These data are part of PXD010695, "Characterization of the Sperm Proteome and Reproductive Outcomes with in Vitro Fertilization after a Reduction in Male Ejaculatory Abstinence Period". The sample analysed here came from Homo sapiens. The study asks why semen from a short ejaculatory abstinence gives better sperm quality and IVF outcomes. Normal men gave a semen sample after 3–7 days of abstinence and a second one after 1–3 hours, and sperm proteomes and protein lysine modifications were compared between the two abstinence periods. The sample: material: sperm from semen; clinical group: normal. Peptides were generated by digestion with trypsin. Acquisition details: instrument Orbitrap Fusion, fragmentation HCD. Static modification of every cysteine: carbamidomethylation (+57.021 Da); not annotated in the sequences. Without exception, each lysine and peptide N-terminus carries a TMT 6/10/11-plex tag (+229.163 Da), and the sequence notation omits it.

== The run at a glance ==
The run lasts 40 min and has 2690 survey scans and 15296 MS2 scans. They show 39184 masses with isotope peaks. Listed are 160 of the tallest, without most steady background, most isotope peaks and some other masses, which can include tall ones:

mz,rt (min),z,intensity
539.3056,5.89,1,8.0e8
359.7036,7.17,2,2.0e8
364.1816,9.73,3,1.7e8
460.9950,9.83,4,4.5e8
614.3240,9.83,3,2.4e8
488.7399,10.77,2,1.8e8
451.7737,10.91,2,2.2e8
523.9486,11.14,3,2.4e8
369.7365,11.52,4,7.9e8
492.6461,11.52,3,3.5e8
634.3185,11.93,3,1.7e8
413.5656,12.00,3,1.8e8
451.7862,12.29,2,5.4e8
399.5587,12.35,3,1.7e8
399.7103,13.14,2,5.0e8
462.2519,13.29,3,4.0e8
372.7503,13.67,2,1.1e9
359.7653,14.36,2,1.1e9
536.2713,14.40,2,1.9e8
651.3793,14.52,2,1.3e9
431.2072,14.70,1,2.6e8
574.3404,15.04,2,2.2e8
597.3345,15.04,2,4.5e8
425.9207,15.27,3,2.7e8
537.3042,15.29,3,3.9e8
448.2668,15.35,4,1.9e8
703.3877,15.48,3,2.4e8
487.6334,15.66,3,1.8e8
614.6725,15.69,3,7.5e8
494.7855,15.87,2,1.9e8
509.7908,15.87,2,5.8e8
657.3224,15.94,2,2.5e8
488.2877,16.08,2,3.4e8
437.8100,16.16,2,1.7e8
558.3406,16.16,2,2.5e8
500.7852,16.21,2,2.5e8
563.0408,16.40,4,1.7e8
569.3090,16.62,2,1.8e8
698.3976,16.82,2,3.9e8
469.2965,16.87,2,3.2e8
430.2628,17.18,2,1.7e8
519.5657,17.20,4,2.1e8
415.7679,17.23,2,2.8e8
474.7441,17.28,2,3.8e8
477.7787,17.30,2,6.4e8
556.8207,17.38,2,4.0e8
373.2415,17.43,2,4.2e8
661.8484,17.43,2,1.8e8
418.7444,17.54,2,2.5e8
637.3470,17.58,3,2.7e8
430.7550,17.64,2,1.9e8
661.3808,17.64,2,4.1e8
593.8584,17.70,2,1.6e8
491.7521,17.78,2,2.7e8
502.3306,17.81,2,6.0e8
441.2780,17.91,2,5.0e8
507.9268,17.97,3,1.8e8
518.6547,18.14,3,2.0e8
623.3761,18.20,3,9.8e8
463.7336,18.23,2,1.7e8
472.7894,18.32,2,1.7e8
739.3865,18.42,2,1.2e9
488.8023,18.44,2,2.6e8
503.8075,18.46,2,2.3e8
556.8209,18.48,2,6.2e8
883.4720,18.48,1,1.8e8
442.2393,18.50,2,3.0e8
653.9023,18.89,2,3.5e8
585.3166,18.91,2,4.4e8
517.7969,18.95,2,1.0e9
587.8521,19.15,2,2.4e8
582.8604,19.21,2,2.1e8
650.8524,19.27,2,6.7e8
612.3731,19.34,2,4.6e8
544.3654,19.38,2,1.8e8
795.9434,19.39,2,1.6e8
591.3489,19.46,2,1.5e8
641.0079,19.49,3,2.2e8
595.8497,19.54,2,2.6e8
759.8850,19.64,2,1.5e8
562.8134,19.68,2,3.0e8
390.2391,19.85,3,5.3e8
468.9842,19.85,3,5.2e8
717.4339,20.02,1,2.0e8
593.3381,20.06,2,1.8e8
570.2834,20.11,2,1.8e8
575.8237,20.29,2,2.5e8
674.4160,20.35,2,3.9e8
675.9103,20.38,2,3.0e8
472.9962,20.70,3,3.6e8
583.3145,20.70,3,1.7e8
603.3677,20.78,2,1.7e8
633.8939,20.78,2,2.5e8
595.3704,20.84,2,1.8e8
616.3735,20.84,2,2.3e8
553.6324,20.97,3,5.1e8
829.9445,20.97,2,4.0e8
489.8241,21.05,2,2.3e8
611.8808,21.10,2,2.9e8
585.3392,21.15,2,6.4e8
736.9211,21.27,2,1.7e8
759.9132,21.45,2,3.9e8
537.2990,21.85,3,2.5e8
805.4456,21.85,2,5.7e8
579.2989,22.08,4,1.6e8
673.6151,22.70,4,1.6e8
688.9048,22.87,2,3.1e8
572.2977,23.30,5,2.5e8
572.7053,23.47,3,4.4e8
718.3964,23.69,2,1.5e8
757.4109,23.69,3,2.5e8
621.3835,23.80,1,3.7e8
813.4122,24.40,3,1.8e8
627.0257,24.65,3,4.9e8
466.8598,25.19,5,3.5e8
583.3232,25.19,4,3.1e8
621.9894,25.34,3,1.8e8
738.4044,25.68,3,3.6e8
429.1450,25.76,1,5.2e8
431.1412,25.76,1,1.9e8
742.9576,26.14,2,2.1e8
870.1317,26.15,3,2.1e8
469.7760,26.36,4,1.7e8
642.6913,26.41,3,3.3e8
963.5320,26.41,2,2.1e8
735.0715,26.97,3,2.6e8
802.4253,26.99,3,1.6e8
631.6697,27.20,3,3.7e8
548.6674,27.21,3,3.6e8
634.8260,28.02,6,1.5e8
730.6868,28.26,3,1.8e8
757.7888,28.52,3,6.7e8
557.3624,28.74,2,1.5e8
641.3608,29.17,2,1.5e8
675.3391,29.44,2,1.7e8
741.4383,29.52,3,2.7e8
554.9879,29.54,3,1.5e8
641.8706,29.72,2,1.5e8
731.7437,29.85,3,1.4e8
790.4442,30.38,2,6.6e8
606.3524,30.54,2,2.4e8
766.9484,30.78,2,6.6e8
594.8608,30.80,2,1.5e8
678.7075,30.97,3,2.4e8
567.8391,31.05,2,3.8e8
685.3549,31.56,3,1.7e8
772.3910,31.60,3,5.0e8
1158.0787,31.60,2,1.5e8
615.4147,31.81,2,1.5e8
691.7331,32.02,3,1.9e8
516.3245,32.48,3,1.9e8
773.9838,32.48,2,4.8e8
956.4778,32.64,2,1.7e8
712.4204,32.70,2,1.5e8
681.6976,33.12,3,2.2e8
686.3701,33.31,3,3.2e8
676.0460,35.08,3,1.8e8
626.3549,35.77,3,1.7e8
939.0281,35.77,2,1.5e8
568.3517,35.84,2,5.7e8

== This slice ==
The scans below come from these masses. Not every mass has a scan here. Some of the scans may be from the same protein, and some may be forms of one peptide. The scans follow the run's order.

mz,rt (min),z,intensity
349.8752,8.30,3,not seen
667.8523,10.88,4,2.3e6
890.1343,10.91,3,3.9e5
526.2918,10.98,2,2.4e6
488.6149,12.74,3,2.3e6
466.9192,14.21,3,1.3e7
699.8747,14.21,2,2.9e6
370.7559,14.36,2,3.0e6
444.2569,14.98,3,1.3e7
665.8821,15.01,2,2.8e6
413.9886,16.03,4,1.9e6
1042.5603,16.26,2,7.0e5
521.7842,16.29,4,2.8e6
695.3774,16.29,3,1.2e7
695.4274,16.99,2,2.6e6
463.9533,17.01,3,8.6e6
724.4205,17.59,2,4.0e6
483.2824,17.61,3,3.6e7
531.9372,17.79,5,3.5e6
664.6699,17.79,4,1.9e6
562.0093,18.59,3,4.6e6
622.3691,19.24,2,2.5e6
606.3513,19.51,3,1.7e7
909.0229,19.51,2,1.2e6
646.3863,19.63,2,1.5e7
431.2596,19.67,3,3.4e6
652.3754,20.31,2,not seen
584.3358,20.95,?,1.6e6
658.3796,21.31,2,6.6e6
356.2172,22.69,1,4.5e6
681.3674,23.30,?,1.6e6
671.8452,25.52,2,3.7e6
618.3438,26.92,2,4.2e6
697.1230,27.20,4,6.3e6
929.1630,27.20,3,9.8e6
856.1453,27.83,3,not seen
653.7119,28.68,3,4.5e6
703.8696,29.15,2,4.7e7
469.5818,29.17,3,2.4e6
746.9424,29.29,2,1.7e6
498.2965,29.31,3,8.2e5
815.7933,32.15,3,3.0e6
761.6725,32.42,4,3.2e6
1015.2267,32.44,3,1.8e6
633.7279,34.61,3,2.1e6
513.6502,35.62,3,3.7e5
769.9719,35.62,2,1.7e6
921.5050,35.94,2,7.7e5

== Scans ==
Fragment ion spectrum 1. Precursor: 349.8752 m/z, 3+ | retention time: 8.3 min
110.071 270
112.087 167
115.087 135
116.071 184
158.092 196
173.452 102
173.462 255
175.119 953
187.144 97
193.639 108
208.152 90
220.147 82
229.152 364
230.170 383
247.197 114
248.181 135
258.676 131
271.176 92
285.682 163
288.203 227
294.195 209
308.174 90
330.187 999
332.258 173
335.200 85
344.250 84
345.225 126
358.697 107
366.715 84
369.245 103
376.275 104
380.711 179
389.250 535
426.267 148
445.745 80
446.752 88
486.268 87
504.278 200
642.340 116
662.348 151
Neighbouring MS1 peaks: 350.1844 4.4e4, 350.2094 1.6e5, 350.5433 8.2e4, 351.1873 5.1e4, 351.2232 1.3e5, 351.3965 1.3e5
Fragment ions: y1 (175.12), y2 (288.20), y3 (389.25), y4 (504.28), y6 (662.35), b1++ (193.64), b4++ (330.19), b5++ (380.71), y1-NH3 (158.09), y2-NH3 (271.18), y4-H2O (486.27), b2-NH3 (426.27), b4-NH3 (642.34), immonium R-NH3 (112.09), cleaved tag (230.17)
Potential peptides:
1. RGTDTLR | 0.99
From: Cathepsin G (CTSG, P08311)

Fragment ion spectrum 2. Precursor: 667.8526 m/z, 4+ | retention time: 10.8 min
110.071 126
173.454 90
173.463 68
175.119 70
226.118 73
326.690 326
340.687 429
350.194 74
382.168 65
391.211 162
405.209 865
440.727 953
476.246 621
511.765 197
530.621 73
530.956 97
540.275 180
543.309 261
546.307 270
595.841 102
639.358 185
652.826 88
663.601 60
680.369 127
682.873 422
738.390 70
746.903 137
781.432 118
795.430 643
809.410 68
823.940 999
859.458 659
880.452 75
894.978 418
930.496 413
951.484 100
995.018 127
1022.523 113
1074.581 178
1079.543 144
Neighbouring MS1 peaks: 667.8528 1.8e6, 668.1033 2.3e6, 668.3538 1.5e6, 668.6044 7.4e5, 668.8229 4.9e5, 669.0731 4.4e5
Fragment ions: y1 (175.12), y8 (781.43), y11++ (546.31), y12++ (595.84), y13++ (639.36), y14++ (682.87), y15++ (746.90), y16++ (795.43), y16+++ (530.62), y17++ (823.94), y18++ (859.46), y19++ (894.98), y20++ (930.50), y21++ (995.02), b4 (543.31), b5 (680.37), b5++ (340.69), b6 (809.41), b6++ (405.21), b7 (880.45), b7++ (440.73), b8 (951.48), b8++ (476.25), b9 (1022.52), b9++ (511.77), b10 (1079.54), b10++ (540.28), b12++ (652.83), y11-NH3 (1074.58), y15-NH3++ (738.39), precursor-NH3++++ (663.60), PQ internal (226.12), immonium H (110.07), y16+++ M+1 (530.96)
Potential peptides:
1. AQGGHEAAAGPQSSVPGRPAQAAPAR | 0.99
From: Uncharacterized protein C1orf202 (C1orf202, A0A1W2PPE3)

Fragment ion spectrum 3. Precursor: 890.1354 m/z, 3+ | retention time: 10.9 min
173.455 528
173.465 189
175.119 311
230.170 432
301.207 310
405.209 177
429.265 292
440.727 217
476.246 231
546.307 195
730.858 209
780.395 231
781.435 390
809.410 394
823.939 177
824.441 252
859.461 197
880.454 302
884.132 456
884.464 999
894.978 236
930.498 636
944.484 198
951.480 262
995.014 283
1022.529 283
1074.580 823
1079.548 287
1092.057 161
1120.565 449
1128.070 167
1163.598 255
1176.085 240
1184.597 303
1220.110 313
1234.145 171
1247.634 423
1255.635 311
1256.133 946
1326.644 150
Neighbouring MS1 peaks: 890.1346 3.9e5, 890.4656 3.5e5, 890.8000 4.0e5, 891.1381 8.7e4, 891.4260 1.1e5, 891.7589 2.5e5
Same neutral mass as scan 2, at another charge and at about the same time. Shared peaks include that scan's y1, y8, y11++, y17++, y18++, y19++, y20++ and y21++.
Fragment ions: y1 (175.12), y8 (781.44), y11++ (546.31), y17++ (823.94), y18++ (859.46), y19++ (894.98), y20++ (930.50), y21++ (995.01), y23++ (1092.06), y24++ (1120.57), y25++ (1184.60), b1 (301.21), b2 (429.27), b6 (809.41), b6++ (405.21), b7 (880.45), b7++ (440.73), b8 (951.48), b8++ (476.25), b9 (1022.53), b10 (1079.55), b18++ (944.48), b22++ (1128.07), b23++ (1163.60), b25++ (1247.63), y11-NH3 (1074.58), y25-NH3++ (1176.09), b14-H2O++ (730.86), b15-H2O++ (780.40), precursor-H2O+++ (884.13), precursor-NH3+++ (884.46), cleaved tag (230.17), y17++ M+1 (824.44)
Potential peptides:
1. AQGGHEAAAGPQSSVPGRPAQAAPAR | 0.99
From: Uncharacterized protein C1orf202 (C1orf202, A0A1W2PPE3)

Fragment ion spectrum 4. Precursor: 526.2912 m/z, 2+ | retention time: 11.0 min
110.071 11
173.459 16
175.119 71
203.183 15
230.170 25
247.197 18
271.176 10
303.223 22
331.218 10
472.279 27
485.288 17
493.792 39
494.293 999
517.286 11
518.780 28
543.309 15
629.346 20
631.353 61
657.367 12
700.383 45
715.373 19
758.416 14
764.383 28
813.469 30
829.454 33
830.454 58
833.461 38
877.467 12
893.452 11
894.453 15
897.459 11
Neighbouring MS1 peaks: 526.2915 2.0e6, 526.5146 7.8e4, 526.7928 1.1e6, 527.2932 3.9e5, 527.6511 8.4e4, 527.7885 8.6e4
Fragment ions: y1 (175.12), b1 (331.22), b5 (764.38), b6 (877.47), y2-NH3 (271.18), y6-CH4SO (657.37), b4-CH4SO (629.35), b5-CH4SO (700.38), b6-CH4SO (813.47), a1 (303.22), precursor-CH4SO++ (494.29), precursor-H2O++ (517.29), cleaved tag (230.17)
Potential peptides:
1. TM[+15.9949]TNALR | 0.85
2. other | 0.15
From: 26S proteasome non-ATPase regulatory subunit 3 (PSMD3, O43242)

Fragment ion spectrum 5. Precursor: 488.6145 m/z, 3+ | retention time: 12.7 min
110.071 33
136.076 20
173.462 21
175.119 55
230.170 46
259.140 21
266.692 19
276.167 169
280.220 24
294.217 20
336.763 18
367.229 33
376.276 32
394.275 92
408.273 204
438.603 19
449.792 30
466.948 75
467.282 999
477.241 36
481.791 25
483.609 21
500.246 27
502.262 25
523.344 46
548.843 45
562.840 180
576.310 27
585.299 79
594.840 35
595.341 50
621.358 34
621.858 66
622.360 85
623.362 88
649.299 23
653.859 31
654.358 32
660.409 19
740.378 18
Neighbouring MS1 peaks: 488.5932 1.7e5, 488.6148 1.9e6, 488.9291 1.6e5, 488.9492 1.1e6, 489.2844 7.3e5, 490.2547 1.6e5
Fragment ions: y1 (175.12), y2 (276.17), y4 (502.26), y5 (649.30), b1++ (294.22), b3++ (408.27), b4++ (481.79), b6++ (594.84), y2-NH3 (259.14), y5-CH4SO (585.30), precursor-CH4SO+++ (467.28), cleaved tag (230.17), b6++ M+1 (595.34)
Potential peptides:
1. KLDM[+15.9949]PETR | 0.99
From: Protein SPMIP1 (SPMIP1, A0A1B0GUX0)

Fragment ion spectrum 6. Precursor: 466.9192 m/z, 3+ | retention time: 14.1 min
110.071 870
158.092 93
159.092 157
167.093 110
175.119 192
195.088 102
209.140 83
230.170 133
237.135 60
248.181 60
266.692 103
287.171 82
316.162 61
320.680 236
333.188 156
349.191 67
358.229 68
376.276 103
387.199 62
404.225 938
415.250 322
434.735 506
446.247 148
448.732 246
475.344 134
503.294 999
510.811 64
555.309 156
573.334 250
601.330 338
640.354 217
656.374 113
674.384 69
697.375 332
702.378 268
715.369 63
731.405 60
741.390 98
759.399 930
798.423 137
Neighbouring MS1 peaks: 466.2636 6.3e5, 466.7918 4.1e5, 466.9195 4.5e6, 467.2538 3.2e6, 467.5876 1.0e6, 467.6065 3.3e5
Fragment ions: y1 (175.12), y3 (333.19), y4 (404.23), y5 (503.29), y6 (640.35), y6++ (320.68), y7 (697.38), y7++ (349.19), y8 (798.42), b2 (358.23), b3 (415.25), b4 (601.33), b5 (702.38), b6 (759.40), b7++ (448.73), y1-NH3 (158.09), y3-NH3 (316.16), y4-NH3 (387.20), b6-H2O (741.39), a4 (573.33), a5 (674.38), a6 (731.41), GH-CO internal (167.09), GH internal (195.09), HV-CO internal (209.14), HV internal (237.14), immonium H (110.07), immonium W (159.09), cleaved tag (230.17)
Potential peptides:
1. GAGWTGHVAGTR | 0.99
From: Nicotinate-nucleotide pyrophosphorylase [carboxylating] (QPRT, Q15274)

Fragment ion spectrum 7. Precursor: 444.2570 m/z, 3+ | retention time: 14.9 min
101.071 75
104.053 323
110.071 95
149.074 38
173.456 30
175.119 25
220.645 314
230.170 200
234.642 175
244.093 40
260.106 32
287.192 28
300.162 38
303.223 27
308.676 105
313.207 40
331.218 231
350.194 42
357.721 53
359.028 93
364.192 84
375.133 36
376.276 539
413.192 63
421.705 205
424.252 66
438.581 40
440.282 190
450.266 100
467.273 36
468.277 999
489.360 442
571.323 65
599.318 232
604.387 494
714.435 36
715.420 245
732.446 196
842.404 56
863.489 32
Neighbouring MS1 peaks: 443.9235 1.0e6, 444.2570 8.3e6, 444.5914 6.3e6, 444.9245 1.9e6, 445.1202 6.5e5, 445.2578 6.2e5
Fragment ions: y1 (376.28), y2 (489.36), y3 (604.39), y4 (732.45), y5 (863.49), b1 (331.22), b2 (468.28), b2++ (234.64), b3 (599.32), b3++ (300.16), b4++ (364.19), b5 (842.40), b5++ (421.71), y4-H2O (714.44), y4-NH3 (715.42), y4-H2O++ (357.72), b2-H2O (450.27), b5-NH3++ (413.19), a1 (303.22), a2 (440.28), a3 (571.32), precursor-NH3+++ (438.58), QD internal (244.09), MQ internal (260.11), MQD internal (375.13), immonium Q (101.07), immonium M (104.05), immonium H (110.07), cleaved tag (230.17)
Potential peptides:
1. THMQDLK | 0.99
From: Septin-7 (SEPTIN7, Q16181) (or a close relative)

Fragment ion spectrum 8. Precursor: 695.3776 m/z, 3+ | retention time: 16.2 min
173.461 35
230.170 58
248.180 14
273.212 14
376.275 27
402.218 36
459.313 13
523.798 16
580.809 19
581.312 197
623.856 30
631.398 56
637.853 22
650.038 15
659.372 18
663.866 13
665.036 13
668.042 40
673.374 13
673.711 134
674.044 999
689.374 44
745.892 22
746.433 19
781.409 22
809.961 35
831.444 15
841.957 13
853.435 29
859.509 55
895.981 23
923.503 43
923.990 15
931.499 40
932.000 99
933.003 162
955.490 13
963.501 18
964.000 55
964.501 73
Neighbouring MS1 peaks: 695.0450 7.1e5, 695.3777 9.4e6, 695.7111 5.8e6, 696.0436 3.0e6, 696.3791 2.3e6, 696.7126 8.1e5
Fragment ions: y1 (376.28), y6 (923.50), y11++ (841.96), b2 (402.22), b6++ (523.80), b7++ (581.31), b8++ (637.85), b10++ (745.89), b11++ (781.41), y2-CH4SO (459.31), y4-CH4SO (631.40), y6-CH4SO (859.51), y11-CH4SO++ (809.96), precursor-CH4SO+++ (674.04), precursor-H2O+++ (689.37), cleaved tag (230.17)
Potential peptides:
1. GDASKEDIDTAM[+15.9949]K | 0.99
From: Hydroxyacyl-coenzyme A dehydrogenase, mitochondrial (HADH, Q16836)

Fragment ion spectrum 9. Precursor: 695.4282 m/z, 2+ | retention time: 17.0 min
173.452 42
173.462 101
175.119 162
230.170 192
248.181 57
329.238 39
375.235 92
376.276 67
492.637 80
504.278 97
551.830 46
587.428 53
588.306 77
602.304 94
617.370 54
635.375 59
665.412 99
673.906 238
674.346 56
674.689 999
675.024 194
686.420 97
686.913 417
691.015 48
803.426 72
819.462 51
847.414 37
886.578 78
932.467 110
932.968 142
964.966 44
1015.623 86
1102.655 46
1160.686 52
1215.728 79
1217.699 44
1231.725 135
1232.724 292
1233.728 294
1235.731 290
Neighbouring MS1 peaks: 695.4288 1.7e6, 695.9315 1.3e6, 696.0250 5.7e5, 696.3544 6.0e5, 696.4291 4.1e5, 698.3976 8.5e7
Fragment ions: y1 (175.12), y3 (375.24), y4 (504.28), y7 (803.43), b1 (587.43), b4 (886.58), b5 (1015.62), b6 (1102.66), b6++ (551.83), b7 (1215.73), precursor-H2O++ (686.42), precursor-NH3++ (686.91), cleaved tag (230.17)
Potential peptides:
1. KGIEESLR | 0.99
From: Hydroxyacyl-coenzyme A dehydrogenase, mitochondrial (HADH, Q16836)

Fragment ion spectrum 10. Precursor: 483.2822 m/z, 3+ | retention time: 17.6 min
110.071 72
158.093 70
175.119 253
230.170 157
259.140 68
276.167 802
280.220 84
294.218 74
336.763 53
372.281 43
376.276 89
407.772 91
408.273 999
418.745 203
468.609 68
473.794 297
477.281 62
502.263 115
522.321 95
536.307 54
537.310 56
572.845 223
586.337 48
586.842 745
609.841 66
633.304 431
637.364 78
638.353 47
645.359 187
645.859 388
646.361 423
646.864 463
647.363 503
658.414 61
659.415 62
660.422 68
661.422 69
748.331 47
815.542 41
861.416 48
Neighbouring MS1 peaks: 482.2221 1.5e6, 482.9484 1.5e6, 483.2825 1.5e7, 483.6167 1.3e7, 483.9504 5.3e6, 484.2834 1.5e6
Relative to scan 5, this peptide measures about 16.00 Da lighter. Shared peaks include scan 5's b1++, b3++, y1, y2 and y4. Moved by the same mass, divided by the ion's charge: scan 5's b4++ to 473.79, b6++ to 586.84, y5 to 633.30.
Fragment ions: y1 (175.12), y2 (276.17), y4 (502.26), y5 (633.30), y6 (748.33), y7 (861.42), b1++ (294.22), b3 (815.54), b3++ (408.27), b4++ (473.79), b5++ (522.32), b6++ (586.84), b7++ (637.36), y1-NH3 (158.09), y2-NH3 (259.14), precursor-H2O+++ (477.28), cleaved tag (230.17)
Potential peptides:
1. KLDMPETR | 0.99
From: Protein SPMIP1 (SPMIP1, A0A1B0GUX0)

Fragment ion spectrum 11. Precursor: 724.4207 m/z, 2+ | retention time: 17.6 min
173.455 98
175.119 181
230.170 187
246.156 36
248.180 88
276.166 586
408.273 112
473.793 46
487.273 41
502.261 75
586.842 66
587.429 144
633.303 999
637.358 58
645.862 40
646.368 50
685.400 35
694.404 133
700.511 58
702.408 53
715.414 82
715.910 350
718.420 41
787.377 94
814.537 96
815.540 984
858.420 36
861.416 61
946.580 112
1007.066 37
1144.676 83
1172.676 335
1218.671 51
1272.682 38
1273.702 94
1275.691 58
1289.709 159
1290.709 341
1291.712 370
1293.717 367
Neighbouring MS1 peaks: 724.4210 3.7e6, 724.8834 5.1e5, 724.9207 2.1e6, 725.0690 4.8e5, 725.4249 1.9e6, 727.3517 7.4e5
Same neutral mass as scan 10, at another charge and at about the same time. Shared peaks include that scan's b3, b4++, b6++, y1, y2, y4, y5 and y7.
Fragment ions: y1 (175.12), y2 (276.17), y4 (502.26), y5 (633.30), y7 (861.42), b1 (587.43), b2 (700.51), b3 (815.54), b4 (946.58), b4++ (473.79), b6 (1172.68), b6++ (586.84), a6 (1144.68), precursor-H2O++ (715.41), precursor-NH3++ (715.91), cleaved tag (230.17)
Potential peptides:
1. KLDMPETR | 0.99
From: Protein SPMIP1 (SPMIP1, A0A1B0GUX0)

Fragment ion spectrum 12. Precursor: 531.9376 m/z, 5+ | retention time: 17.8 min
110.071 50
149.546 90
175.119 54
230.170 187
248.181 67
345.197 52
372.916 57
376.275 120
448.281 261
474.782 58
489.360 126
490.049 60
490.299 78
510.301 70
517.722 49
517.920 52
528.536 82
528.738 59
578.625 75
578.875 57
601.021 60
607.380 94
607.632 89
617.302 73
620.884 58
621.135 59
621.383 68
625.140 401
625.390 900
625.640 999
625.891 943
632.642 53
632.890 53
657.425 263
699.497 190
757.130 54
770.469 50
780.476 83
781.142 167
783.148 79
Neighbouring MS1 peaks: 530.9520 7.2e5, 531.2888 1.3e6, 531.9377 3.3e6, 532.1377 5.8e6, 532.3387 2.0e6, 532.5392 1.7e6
Fragment ions: y1 (376.28), y2 (489.36), y4 (699.50), y7++ (657.43), y9++ (770.47), b1 (345.20), b4+++ (372.92), b6+++ (448.28), precursor-NH3^5 (528.54), cleaved tag (230.17), precursor-NH3^5 M+1 (528.74)
Potential peptides:
1. DGKKPEPCKPILK | 0.99
From: Syntaxin-binding protein 5 (STXBP5, Q5T5C0)

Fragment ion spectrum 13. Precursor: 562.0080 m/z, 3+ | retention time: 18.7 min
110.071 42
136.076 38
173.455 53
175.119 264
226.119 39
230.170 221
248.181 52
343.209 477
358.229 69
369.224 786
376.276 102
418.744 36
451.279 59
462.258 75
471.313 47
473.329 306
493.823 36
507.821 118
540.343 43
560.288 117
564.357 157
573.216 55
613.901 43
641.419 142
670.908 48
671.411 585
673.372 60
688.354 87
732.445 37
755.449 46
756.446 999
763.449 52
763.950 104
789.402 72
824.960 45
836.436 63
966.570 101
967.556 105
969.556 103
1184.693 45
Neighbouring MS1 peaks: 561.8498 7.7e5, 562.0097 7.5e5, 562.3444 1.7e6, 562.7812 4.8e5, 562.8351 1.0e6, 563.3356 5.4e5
Fragment ions: y1 (175.12), y3 (343.21), b5++ (451.28), b6++ (507.82), b7++ (564.36), b8++ (613.90), b9++ (671.41), b11++ (755.45), cleaved tag (230.17)
Potential peptides:
1. GKEGAIIVDPAR | 0.95
From: Protein unc-45 homolog A (UNC45A, Q9H3U1)

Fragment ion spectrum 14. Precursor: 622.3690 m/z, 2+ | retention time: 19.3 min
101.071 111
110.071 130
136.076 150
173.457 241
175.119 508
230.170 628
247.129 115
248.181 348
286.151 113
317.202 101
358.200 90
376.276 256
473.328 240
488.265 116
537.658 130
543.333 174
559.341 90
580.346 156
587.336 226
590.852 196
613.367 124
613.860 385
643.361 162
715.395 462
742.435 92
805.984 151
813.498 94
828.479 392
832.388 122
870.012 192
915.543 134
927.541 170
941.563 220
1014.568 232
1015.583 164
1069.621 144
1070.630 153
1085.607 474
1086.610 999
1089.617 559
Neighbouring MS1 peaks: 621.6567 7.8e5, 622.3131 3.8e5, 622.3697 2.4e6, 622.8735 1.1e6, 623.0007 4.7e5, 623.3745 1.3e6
Fragment ions: y1 (175.12), y7 (813.50), y8 (927.54), b1 (317.20), b3 (488.27), b4 (587.34), b5 (715.40), b6 (828.48), b7 (941.56), b8 (1069.62), y2-NH3 (286.15), a4 (559.34), precursor-H2O++ (613.37), precursor-NH3++ (613.86), immonium Q (101.07), cleaved tag (230.17), b8 M+1 (1070.63)
Potential peptides:
1. SNGVQLLQR | 0.99
From: Protein unc-45 homolog A (UNC45A, Q9H3U1)

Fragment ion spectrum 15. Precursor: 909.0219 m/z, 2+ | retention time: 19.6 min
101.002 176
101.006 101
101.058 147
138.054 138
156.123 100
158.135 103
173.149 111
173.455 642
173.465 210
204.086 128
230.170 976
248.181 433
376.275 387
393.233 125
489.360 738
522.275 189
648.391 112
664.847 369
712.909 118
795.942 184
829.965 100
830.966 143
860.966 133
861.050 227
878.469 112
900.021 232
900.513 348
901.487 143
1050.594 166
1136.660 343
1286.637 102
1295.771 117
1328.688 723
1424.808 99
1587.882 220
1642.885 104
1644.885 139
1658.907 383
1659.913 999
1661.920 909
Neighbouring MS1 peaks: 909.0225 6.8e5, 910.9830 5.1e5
Fragment ions: y1 (376.28), y2 (489.36), y7 (1295.77), y7++ (648.39), y8 (1424.81), y8++ (712.91), b1 (393.23), b2 (522.28), b5 (1050.59), b7 (1328.69), b7++ (664.85), precursor-H2O++ (900.02), precursor-NH3++ (900.51), cleaved tag (230.17)
Potential peptides:
1. YENGKYDIK | 0.99
From: Maltose/maltodextrin-binding periplasmic protein (malE, P0AEX9, Escherichia coli)

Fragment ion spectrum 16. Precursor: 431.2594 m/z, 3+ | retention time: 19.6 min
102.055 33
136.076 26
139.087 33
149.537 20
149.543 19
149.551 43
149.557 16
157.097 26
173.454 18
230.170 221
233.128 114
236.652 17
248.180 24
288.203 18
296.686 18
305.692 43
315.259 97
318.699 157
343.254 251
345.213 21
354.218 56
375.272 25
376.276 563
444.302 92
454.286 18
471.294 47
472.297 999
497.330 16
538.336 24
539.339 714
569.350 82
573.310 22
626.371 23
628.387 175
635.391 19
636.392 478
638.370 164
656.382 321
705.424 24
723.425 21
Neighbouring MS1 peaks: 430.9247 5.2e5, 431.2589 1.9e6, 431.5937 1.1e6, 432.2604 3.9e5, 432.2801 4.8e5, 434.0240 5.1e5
Fragment ions: y1 (376.28), y2 (539.34), y3 (636.39), y3++ (318.70), y4 (723.43), b1 (343.25), b2 (472.30), b3 (569.35), b4 (656.38), b2-H2O (454.29), b4-H2O (638.37), a1 (315.26), a2 (444.30), a4 (628.39), immonium E (102.06), immonium Y (136.08), cleaved tag (230.17)
Potential peptides:
1. IEPSPYK | 0.99
From: Transmembrane 9 superfamily member 2 (TM9SF2, Q99805)

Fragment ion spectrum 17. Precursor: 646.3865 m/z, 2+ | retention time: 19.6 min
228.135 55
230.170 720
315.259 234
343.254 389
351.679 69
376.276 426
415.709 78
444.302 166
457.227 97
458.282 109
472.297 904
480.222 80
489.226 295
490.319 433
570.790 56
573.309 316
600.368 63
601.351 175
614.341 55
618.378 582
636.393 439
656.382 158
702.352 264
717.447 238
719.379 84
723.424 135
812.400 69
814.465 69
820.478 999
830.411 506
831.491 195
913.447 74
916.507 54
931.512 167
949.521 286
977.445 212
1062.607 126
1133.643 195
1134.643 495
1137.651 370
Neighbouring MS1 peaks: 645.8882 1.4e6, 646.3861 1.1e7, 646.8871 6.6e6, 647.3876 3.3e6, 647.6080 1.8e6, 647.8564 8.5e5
The same neutral mass as scan 16, at another charge and at about the same time. The peaks in common include scan 16's b1, b2, b4, y1, y3 and y4.
Fragment ions: y1 (376.28), y3 (636.39), y4 (723.42), y5 (820.48), y6 (949.52), b1 (343.25), b2 (472.30), b4 (656.38), b6 (916.51), y3-H2O (618.38), y6-H2O (931.51), a1 (315.26), a2 (444.30), cleaved tag (230.17)
Potential peptides:
1. IEPSPYK | 0.99
From: Transmembrane 9 superfamily member 2 (TM9SF2, Q99805)

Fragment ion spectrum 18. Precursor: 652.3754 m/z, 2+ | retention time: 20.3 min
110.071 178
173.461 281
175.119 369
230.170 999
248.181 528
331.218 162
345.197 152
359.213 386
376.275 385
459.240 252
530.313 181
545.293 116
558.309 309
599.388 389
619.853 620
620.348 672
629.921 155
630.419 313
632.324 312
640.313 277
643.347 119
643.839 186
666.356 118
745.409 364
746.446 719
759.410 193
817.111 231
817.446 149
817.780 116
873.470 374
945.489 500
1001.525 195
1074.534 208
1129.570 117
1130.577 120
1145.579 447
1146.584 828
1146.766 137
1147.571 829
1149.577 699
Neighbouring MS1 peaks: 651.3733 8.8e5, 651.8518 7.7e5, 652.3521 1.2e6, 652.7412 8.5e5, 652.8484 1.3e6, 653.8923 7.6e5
Fragment ions: y1 (376.28), y4 (746.45), b1 (345.20), b2 (459.24), b3 (558.31), a3 (530.31), cleaved tag (230.17)
Potential peptides:
1. DNVPCLK | 0.90
From: Syntaxin-binding protein 5 (STXBP5, Q5T5C0)
Apparently also in the isolation window: EWSLQQQR (2+), giving y1 (175.12), b2 (545.29), b3 (632.32), b4 (745.41), y6 (759.41), b5 (873.47), y7 (945.49), b6 (1001.53)

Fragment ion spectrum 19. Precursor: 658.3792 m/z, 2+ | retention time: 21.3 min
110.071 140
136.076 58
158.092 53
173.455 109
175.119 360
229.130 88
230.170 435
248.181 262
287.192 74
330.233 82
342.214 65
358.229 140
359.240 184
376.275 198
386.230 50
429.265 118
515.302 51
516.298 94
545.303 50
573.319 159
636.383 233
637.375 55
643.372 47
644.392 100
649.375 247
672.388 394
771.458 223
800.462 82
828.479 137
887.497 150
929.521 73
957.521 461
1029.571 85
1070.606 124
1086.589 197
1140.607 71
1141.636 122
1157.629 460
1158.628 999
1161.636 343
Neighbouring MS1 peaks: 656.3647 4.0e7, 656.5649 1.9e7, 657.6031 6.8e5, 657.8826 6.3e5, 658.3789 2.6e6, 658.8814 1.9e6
Fragment ions: y1 (175.12), y3 (359.24), y5 (545.30), y8 (800.46), y9 (887.50), y11 (1029.57), b1 (287.19), b2 (358.23), b3 (429.27), b4 (516.30), b5 (573.32), b6 (672.39), b7 (771.46), b8 (828.48), b9 (957.52), b10 (1070.61), b11 (1141.64), y1-NH3 (158.09), y2-NH3 (229.13), y3-NH3 (342.21), a2 (330.23), a6 (644.39), a9 (929.52), precursor-H2O++ (649.38), cleaved tag (230.17)
Potential peptides:
1. GAASGVVGELAR | 0.99
From: Syntaxin-binding protein 5 (STXBP5, Q5T5C0)

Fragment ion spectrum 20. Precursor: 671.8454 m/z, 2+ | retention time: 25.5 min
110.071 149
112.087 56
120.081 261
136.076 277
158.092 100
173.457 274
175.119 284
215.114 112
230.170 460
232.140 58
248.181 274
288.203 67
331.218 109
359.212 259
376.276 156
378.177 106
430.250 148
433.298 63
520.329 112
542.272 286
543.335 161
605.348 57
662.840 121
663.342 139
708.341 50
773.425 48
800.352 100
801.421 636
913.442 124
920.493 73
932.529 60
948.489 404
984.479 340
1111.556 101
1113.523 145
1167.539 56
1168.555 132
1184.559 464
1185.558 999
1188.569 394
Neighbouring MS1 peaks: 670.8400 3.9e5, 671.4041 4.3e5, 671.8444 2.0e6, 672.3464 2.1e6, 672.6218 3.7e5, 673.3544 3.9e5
Fragment ions: y1 (175.12), y2 (232.14), y4 (542.27), y6 (800.35), y7 (913.44), y8 (984.48), b1 (359.21), b2 (430.25), b3 (543.34), b5 (801.42), b6 (948.49), b7 (1111.56), y1-NH3 (158.09), y2-NH3 (215.11), y3-NH3 (378.18), a1 (331.22), a5 (773.43), a6 (920.49), precursor-H2O++ (662.84), immonium R-NH3 (112.09), immonium F (120.08), immonium Y (136.08), cleaved tag (230.17), precursor-H2O++ M+1 (663.34)
Potential peptides:
1. EALEEFYGR | 0.99
From: Diphthine methyl ester synthase (DPH5, Q9H2P9)

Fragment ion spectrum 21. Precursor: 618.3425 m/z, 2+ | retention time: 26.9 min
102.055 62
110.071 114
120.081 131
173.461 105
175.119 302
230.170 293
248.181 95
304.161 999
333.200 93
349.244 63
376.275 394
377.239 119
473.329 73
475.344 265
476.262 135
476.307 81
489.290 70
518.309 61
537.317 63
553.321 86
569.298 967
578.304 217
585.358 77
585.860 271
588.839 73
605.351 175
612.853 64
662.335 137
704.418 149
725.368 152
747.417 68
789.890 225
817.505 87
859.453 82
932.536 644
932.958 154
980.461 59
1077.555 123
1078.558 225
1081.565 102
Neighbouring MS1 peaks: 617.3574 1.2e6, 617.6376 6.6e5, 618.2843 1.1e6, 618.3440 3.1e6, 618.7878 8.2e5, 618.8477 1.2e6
Fragment ions: y1 (175.12), y2 (304.16), y7 (859.45), b1 (377.24), b2 (476.31), b3 (605.35), b4 (704.42), b5 (817.51), b6 (932.54), a1 (349.24), immonium E (102.06), immonium F (120.08), cleaved tag (230.17)
Potential peptides:
1. FVEVLDER | 0.99
From: Small G protein signaling modulator 3 (SGSM3, Q96HU1)

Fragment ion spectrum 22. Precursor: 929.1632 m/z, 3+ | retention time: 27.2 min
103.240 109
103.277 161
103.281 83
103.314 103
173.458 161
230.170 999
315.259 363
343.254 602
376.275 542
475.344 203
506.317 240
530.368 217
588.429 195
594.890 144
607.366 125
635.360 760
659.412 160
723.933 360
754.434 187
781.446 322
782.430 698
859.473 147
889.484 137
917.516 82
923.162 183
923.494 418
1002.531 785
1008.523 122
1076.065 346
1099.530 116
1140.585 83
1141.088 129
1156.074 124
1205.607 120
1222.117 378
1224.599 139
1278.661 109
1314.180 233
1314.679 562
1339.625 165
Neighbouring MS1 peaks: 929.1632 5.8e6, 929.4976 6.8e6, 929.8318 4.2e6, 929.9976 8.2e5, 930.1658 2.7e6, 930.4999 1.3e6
Fragment ions: y1 (376.28), y2 (475.34), y3 (588.43), y5++ (530.37), y6++ (594.89), y7++ (659.41), y8++ (723.93), y9++ (781.45), y11++ (889.48), y13++ (1002.53), y14++ (1076.07), y15++ (1140.59), y16++ (1222.12), b1 (343.25), b2 (506.32), b3 (635.36), b4 (782.43), b6 (1008.52), b8 (1224.60), b9 (1339.63), b14++ (1099.53), b15++ (1156.07), b16++ (1205.61), a1 (315.26), a3 (607.37), a4 (754.43), precursor-H2O+++ (923.16), precursor-NH3+++ (923.49), cleaved tag (230.17), y15++ M+1 (1141.09)
Potential peptides:
1. IYEFPETDDEEENKLVK | 0.99
From: Septin-7 (SEPTIN7, Q16181)

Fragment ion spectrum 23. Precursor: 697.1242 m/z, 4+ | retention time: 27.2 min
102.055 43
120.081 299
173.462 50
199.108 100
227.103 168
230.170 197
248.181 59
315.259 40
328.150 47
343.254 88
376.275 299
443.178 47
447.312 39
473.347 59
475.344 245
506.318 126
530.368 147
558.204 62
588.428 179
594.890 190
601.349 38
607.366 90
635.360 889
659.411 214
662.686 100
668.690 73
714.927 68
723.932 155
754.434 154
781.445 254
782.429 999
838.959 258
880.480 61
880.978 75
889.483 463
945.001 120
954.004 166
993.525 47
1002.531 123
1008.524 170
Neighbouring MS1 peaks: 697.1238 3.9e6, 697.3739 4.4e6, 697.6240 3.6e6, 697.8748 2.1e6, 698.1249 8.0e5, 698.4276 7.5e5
Same neutral mass as scan 22, in a different charge state and at about the same time. Recurring here: scan 22's y3, y5++, y6++, y7++, y8++, y9++, y11++ and y13++.
Fragment ions: y1 (376.28), y2 (475.34), y3 (588.43), y4++ (473.35), y5++ (530.37), y6++ (594.89), y7++ (659.41), y8++ (723.93), y9++ (781.45), y10++ (838.96), y11++ (889.48), y12++ (954.00), y13++ (1002.53), y13+++ (668.69), b1 (343.25), b2 (506.32), b3 (635.36), b4 (782.43), b6 (1008.52), y8-H2O++ (714.93), y11-H2O++ (880.48), y11-NH3++ (880.98), y12-H2O++ (945.00), y13-H2O++ (993.53), a1 (315.26), a3 (607.37), a4 (754.43), PE-CO internal (199.11), PE internal (227.10), PET internal (328.15), PETD internal (443.18), PETDD internal (558.20), ENK internal (601.35), immonium E (102.06), immonium F (120.08), cleaved tag (230.17)
Potential peptides:
1. IYEFPETDDEEENKLVK | 0.99
From: Septin-7 (SEPTIN7, Q16181)

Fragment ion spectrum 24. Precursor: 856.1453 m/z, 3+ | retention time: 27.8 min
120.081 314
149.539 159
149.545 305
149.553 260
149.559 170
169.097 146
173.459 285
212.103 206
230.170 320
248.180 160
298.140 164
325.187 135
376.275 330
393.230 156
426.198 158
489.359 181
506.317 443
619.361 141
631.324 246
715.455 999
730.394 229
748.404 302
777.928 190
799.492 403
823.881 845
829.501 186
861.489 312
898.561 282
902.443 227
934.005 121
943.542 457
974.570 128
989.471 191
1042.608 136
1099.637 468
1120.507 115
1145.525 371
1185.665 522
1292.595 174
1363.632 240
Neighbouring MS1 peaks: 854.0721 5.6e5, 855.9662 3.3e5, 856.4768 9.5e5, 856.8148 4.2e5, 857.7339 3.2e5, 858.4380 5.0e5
Fragment ions: y1 (376.28), y2 (489.36), y4 (715.46), y5 (829.50), y6 (943.54), y7 (1042.61), y12++ (777.93), y16++ (934.01), b1 (393.23), b2 (506.32), b5 (799.49), b6 (898.56), b9 (1099.64), PAE internal (298.14), PAEQ internal (426.20), cleaved tag (230.17)
Potential peptides:
1. YLPPVVGGSPAEQVNNPELK | 0.99
From: Glypican-2 (GPC2, Q8N158)

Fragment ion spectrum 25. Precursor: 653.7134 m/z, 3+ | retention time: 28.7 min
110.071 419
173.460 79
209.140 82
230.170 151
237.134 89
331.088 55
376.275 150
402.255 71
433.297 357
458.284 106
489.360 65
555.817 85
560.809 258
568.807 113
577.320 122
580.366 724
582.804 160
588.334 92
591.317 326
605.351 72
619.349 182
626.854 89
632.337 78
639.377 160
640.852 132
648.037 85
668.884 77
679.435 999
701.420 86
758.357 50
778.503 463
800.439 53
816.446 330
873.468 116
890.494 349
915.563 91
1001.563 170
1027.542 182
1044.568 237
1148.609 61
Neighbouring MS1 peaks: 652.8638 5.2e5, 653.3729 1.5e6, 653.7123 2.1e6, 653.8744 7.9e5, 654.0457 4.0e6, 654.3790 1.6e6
Fragment ions: none
Potential peptides: unassigned

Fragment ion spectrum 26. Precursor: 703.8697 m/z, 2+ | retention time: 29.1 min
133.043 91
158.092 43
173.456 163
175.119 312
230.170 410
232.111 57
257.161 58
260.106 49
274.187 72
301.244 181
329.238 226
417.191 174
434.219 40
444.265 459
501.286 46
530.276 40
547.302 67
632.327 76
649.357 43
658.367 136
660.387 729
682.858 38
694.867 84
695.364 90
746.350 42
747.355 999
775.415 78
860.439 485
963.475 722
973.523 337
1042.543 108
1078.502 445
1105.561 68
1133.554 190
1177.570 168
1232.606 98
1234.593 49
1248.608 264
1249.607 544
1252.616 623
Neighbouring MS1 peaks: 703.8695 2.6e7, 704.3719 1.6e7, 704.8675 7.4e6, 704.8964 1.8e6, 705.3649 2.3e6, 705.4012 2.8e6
Fragment ions: y1 (175.12), y2 (274.19), y3 (434.22), y4 (547.30), y5 (660.39), y6 (775.42), y8 (963.48), y9 (1078.50), b1 (329.24), b2 (444.27), b3 (501.29), b4 (632.33), b5 (747.36), b6 (860.44), b7 (973.52), b8 (1133.55), y1-NH3 (158.09), y2-NH3 (257.16), y3-NH3 (417.19), y4-NH3 (530.28), a1 (301.24), a8 (1105.56), precursor-H2O++ (694.87), precursor-NH3++ (695.36), CV-CO internal (232.11), CV internal (260.11), immonium C(cam) (133.04), cleaved tag (230.17)
Potential peptides:
1. VDGMDILCVR | 0.99
From: Pyruvate dehydrogenase E1 component subunit alpha, somatic form, mitochondrial (PDHA1, P08559)

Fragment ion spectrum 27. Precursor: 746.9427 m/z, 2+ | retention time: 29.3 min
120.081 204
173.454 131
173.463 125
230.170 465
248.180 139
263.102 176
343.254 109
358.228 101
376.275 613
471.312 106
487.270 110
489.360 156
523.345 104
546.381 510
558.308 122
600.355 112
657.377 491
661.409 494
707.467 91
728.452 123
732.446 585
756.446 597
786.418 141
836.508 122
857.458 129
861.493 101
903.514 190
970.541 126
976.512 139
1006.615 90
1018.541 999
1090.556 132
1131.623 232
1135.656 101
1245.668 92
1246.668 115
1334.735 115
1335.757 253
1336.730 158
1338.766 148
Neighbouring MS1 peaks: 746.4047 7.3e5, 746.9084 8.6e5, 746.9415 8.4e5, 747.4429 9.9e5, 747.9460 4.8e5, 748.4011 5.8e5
Fragment ions: y1 (376.28), y2 (523.35), y4 (707.47), y5 (836.51), y7 (1006.62), y8 (1135.66), b1 (358.23), b2 (487.27), b3 (558.31), b4 (657.38), b5 (786.42), b6 (857.46), b7 (970.54), immonium F (120.08), cleaved tag (230.17)
Potential peptides:
1. QEAVEALFK | 0.99
From: Protein DOP1B (DOP1B, Q9Y3R5)

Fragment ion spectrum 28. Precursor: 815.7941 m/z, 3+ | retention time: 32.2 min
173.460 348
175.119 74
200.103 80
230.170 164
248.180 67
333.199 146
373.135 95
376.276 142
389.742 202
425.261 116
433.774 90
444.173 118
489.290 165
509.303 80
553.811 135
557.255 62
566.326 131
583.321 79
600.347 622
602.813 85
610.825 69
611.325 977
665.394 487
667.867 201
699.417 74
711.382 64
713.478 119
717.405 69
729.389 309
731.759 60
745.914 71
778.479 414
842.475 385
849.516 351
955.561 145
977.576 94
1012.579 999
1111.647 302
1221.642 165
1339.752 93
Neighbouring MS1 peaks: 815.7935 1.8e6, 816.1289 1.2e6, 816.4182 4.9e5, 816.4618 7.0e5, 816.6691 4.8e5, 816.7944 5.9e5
Fragment ions: y1 (175.12), y5 (600.35), y6 (729.39), y7 (842.48), y8 (955.56), y9 (1012.58), y10 (1111.65), y12 (1339.75), b3 (509.30), b4 (566.33), b5 (665.39), b5++ (333.20), b6 (778.48), b6++ (389.74), b7 (849.52), b7++ (425.26), b8 (977.58), b8++ (489.29), b9++ (553.81), b10 (1221.64), b10++ (611.33), b11++ (667.87), b12++ (717.41), b13++ (745.91), y5-NH3 (583.32), y6-H2O (711.38), b10-NH3++ (602.81), AQ internal (200.10), QED internal (373.14), AQED internal (444.17), cleaved tag (230.17)
Potential peptides:
1. HAAGVLAQEDLVGLLEPINTR | 0.99
From: Putative hydroxypyruvate isomerase (HYI, Q5T013)

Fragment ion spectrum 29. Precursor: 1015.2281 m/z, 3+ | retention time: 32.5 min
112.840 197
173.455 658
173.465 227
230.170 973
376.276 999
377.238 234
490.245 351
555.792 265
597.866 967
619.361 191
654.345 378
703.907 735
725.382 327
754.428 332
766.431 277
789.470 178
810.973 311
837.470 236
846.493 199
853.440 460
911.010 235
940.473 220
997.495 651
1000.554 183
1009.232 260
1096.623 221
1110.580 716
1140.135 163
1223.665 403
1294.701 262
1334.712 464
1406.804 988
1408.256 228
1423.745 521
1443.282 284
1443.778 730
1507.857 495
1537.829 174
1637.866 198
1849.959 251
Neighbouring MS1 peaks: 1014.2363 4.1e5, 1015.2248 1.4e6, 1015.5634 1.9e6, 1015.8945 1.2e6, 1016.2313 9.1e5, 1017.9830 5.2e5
Fragment ions: y1 (376.28), y3 (619.36), y4 (766.43), y5 (837.47), y6++ (597.87), y8 (1406.80), y8++ (703.91), y9 (1507.86), y9++ (754.43), y10++ (810.97), y12++ (911.01), b1 (377.24), b4 (654.35), b5 (725.38), b6 (853.44), b7 (940.47), b8 (997.50), b9 (1110.58), b10 (1223.67), b11 (1294.70), b12 (1423.75), b14 (1637.87), b16 (1849.96), b21++ (1334.71), precursor-H2O+++ (1009.23), cleaved tag (230.17)
Potential peptides:
1. FGGYAQSGLLAEITPDKAFQDK | 0.99
From: Maltose/maltodextrin-binding periplasmic protein (malE, P0AEX9, Escherichia coli)

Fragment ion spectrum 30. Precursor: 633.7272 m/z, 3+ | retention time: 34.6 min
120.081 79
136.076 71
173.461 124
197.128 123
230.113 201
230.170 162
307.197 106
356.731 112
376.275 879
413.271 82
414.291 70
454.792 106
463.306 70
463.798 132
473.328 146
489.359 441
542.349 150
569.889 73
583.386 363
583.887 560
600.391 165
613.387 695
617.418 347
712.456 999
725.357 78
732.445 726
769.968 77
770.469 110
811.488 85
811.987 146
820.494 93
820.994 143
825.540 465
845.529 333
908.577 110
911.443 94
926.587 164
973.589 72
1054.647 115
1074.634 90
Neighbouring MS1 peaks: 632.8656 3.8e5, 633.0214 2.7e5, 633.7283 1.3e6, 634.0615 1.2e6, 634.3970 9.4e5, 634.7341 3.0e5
Fragment ions: y1 (376.28), y2 (489.36), y3 (617.42), y4 (732.45), y5 (845.53), y6 (973.59), y7 (1074.63), b3 (542.35), b4 (613.39), b5 (712.46), b6 (825.54), b7 (926.59), b8 (1054.65), y3-NH3 (600.39), b7-H2O (908.58), TQ internal (230.11), cleaved tag (230.17)
Potential peptides:
1. VVNAVLTQIDQIK | 0.99
From: Pachytene checkpoint protein 2 homolog (TRIP13, Q15645)

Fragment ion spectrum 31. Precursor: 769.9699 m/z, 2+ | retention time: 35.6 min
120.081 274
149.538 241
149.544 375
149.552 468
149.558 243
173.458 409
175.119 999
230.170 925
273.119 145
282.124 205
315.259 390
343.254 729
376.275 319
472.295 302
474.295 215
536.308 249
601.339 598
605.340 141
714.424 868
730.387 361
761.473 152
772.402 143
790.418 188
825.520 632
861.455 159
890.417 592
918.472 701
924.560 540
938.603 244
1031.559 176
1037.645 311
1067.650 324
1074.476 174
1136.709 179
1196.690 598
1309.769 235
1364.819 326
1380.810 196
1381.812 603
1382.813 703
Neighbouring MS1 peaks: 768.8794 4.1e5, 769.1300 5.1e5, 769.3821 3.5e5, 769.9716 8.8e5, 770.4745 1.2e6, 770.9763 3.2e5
Fragment ions: y1 (175.12), y7 (825.52), y8 (938.60), y9 (1067.65), y10 (1196.69), b1 (343.25), b2 (472.30), b3 (601.34), b4 (714.42), b6 (924.56), b7 (1037.65), b8 (1136.71), b10 (1364.82), y2-NH3 (273.12), a1 (315.26), cleaved tag (230.17)
Potential peptides:
1. LEEIPLLVLDR | 0.99
From: Uncharacterized protein C1orf202 (C1orf202, A0A1W2PPE3)

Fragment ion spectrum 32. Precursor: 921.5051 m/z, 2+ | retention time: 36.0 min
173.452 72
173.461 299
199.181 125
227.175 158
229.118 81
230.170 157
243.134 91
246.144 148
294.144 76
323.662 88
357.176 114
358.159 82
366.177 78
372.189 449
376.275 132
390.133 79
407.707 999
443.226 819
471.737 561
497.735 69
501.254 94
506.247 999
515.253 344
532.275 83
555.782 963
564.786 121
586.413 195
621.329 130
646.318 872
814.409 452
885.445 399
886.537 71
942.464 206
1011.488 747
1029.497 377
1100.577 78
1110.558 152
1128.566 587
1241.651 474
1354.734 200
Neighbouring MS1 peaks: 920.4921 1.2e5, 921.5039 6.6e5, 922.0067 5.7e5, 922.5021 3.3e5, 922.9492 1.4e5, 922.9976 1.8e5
Fragment ions: y2 (246.14), b3 (532.28), b4 (646.32), b6 (814.41), b7 (885.45), b8 (942.46), b9 (1029.50), b10 (1128.57), b11 (1241.65), b12 (1354.73), y2-NH3 (229.12), y3-H2O (357.18), y3-NH3 (358.16), b2-H2O (443.23), b9-H2O (1011.49), b10-H2O (1110.56), a10 (1100.58), IL-CO internal (199.18), IL internal (227.18), LE internal (243.13), cleaved tag (230.17)
Potential peptides:
1. ACANPAAGSVILLENL | 0.99
From: Phosphoglycerate kinase 1 (PGK1, P00558)

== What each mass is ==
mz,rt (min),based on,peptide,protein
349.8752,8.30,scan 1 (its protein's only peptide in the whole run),RGTDTLR,CTSG (rests on one peptide)
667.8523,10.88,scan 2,AQGGHEAAAGPQSSVPGRPAQAAPAR,C1orf202
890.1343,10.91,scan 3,AQGGHEAAAGPQSSVPGRPAQAAPAR,C1orf202
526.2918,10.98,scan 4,TM[+15.9949]TNALR,PSMD3
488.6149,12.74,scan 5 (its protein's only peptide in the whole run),KLDM[+15.9949]PETR,SPMIP1 (rests on one peptide)
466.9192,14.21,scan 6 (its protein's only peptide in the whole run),GAGWTGHVAGTR,QPRT (rests on one peptide)
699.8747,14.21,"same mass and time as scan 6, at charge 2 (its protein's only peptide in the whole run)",GAGWTGHVAGTR,QPRT (rests on one peptide)
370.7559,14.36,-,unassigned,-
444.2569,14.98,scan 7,THMQDLK,SEPTIN7 (or a close relative)
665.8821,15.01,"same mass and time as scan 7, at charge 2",THMQDLK,SEPTIN7 (or a close relative)
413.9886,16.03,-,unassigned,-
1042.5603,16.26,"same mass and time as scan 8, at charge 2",GDASKEDIDTAM[+15.9949]K,HADH
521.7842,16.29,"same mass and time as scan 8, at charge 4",GDASKEDIDTAM[+15.9949]K,HADH
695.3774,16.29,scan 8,GDASKEDIDTAM[+15.9949]K,HADH
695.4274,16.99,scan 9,KGIEESLR,HADH
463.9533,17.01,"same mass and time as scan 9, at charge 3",KGIEESLR,HADH
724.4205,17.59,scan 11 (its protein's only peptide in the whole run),KLDMPETR,SPMIP1 (rests on one peptide)
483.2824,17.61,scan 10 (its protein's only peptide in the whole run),KLDMPETR,SPMIP1 (rests on one peptide)
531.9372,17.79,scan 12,DGKKPEPCKPILK,STXBP5
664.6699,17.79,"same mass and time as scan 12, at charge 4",DGKKPEPCKPILK,STXBP5
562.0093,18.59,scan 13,GKEGAIIVDPAR,UNC45A
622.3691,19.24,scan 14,SNGVQLLQR,UNC45A
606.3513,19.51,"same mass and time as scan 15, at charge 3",YENGKYDIK,malE
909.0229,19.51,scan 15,YENGKYDIK,malE
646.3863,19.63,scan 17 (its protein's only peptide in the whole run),IEPSPYK,TM9SF2 (rests on one peptide)
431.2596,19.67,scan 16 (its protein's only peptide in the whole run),IEPSPYK,TM9SF2 (rests on one peptide)
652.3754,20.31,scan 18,DNVPCLK,STXBP5
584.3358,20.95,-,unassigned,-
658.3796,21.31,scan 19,GAASGVVGELAR,STXBP5
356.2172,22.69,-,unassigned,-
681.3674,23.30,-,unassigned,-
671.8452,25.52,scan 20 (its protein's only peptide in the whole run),EALEEFYGR,DPH5 (rests on one peptide)
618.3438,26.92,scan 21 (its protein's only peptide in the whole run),FVEVLDER,SGSM3 (rests on one peptide)
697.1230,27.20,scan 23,IYEFPETDDEEENKLVK,SEPTIN7
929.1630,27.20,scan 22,IYEFPETDDEEENKLVK,SEPTIN7
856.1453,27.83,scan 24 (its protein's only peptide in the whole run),YLPPVVGGSPAEQVNNPELK,GPC2 (rests on one peptide)
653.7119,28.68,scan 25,unassigned,-
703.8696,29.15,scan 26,VDGMDILCVR,PDHA1
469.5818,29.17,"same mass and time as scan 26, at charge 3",VDGMDILCVR,PDHA1
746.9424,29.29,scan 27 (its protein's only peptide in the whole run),QEAVEALFK,DOP1B (rests on one peptide)
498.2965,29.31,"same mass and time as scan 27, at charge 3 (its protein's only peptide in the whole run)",QEAVEALFK,DOP1B (rests on one peptide)
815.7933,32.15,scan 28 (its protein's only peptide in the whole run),HAAGVLAQEDLVGLLEPINTR,HYI (rests on one peptide)
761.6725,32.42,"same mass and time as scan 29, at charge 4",FGGYAQSGLLAEITPDKAFQDK,malE
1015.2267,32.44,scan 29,FGGYAQSGLLAEITPDKAFQDK,malE
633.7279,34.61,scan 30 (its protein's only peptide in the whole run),VVNAVLTQIDQIK,TRIP13 (rests on one peptide)
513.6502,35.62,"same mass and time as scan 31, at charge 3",LEEIPLLVLDR,C1orf202
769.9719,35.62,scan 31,LEEIPLLVLDR,C1orf202
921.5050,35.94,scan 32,ACANPAAGSVILLENL,PGK1

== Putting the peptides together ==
- Scans 2, 3 and 31: 2 peptides of Uncharacterized protein C1orf202 (C1orf202, A0A1W2PPE3). These scans cover residues 114-150 of its 182 residues.
- Scans 7, 22 and 23: 2 peptides of Septin-7 (SEPTIN7, Q16181). These scans cover residues 222-238 and 292-298 of its 437 residues. 1 of the peptides could also come from a close relative.
- Scans 8 and 9: 2 peptides of Hydroxyacyl-coenzyme A dehydrogenase, mitochondrial (HADH, Q16836). These scans cover residues 68-75 and 237-249 of its 314 residues.
- Scans 12, 18 and 19: 3 peptides of Syntaxin-binding protein 5 (STXBP5, Q5T5C0). These scans cover residues 285-297, 595-601 and 1092-1103 of its 1151 residues.
- Scans 13 and 14: 2 peptides of Protein unc-45 homolog A (UNC45A, Q9H3U1). These scans cover residues 194-202 and 278-289 of its 944 residues.
- Scans 15 and 29: 2 peptides of Maltose/maltodextrin-binding periplasmic protein (malE, P0AEX9, Escherichia coli). These scans cover residues 93-114 and 197-205 of its 396 residues.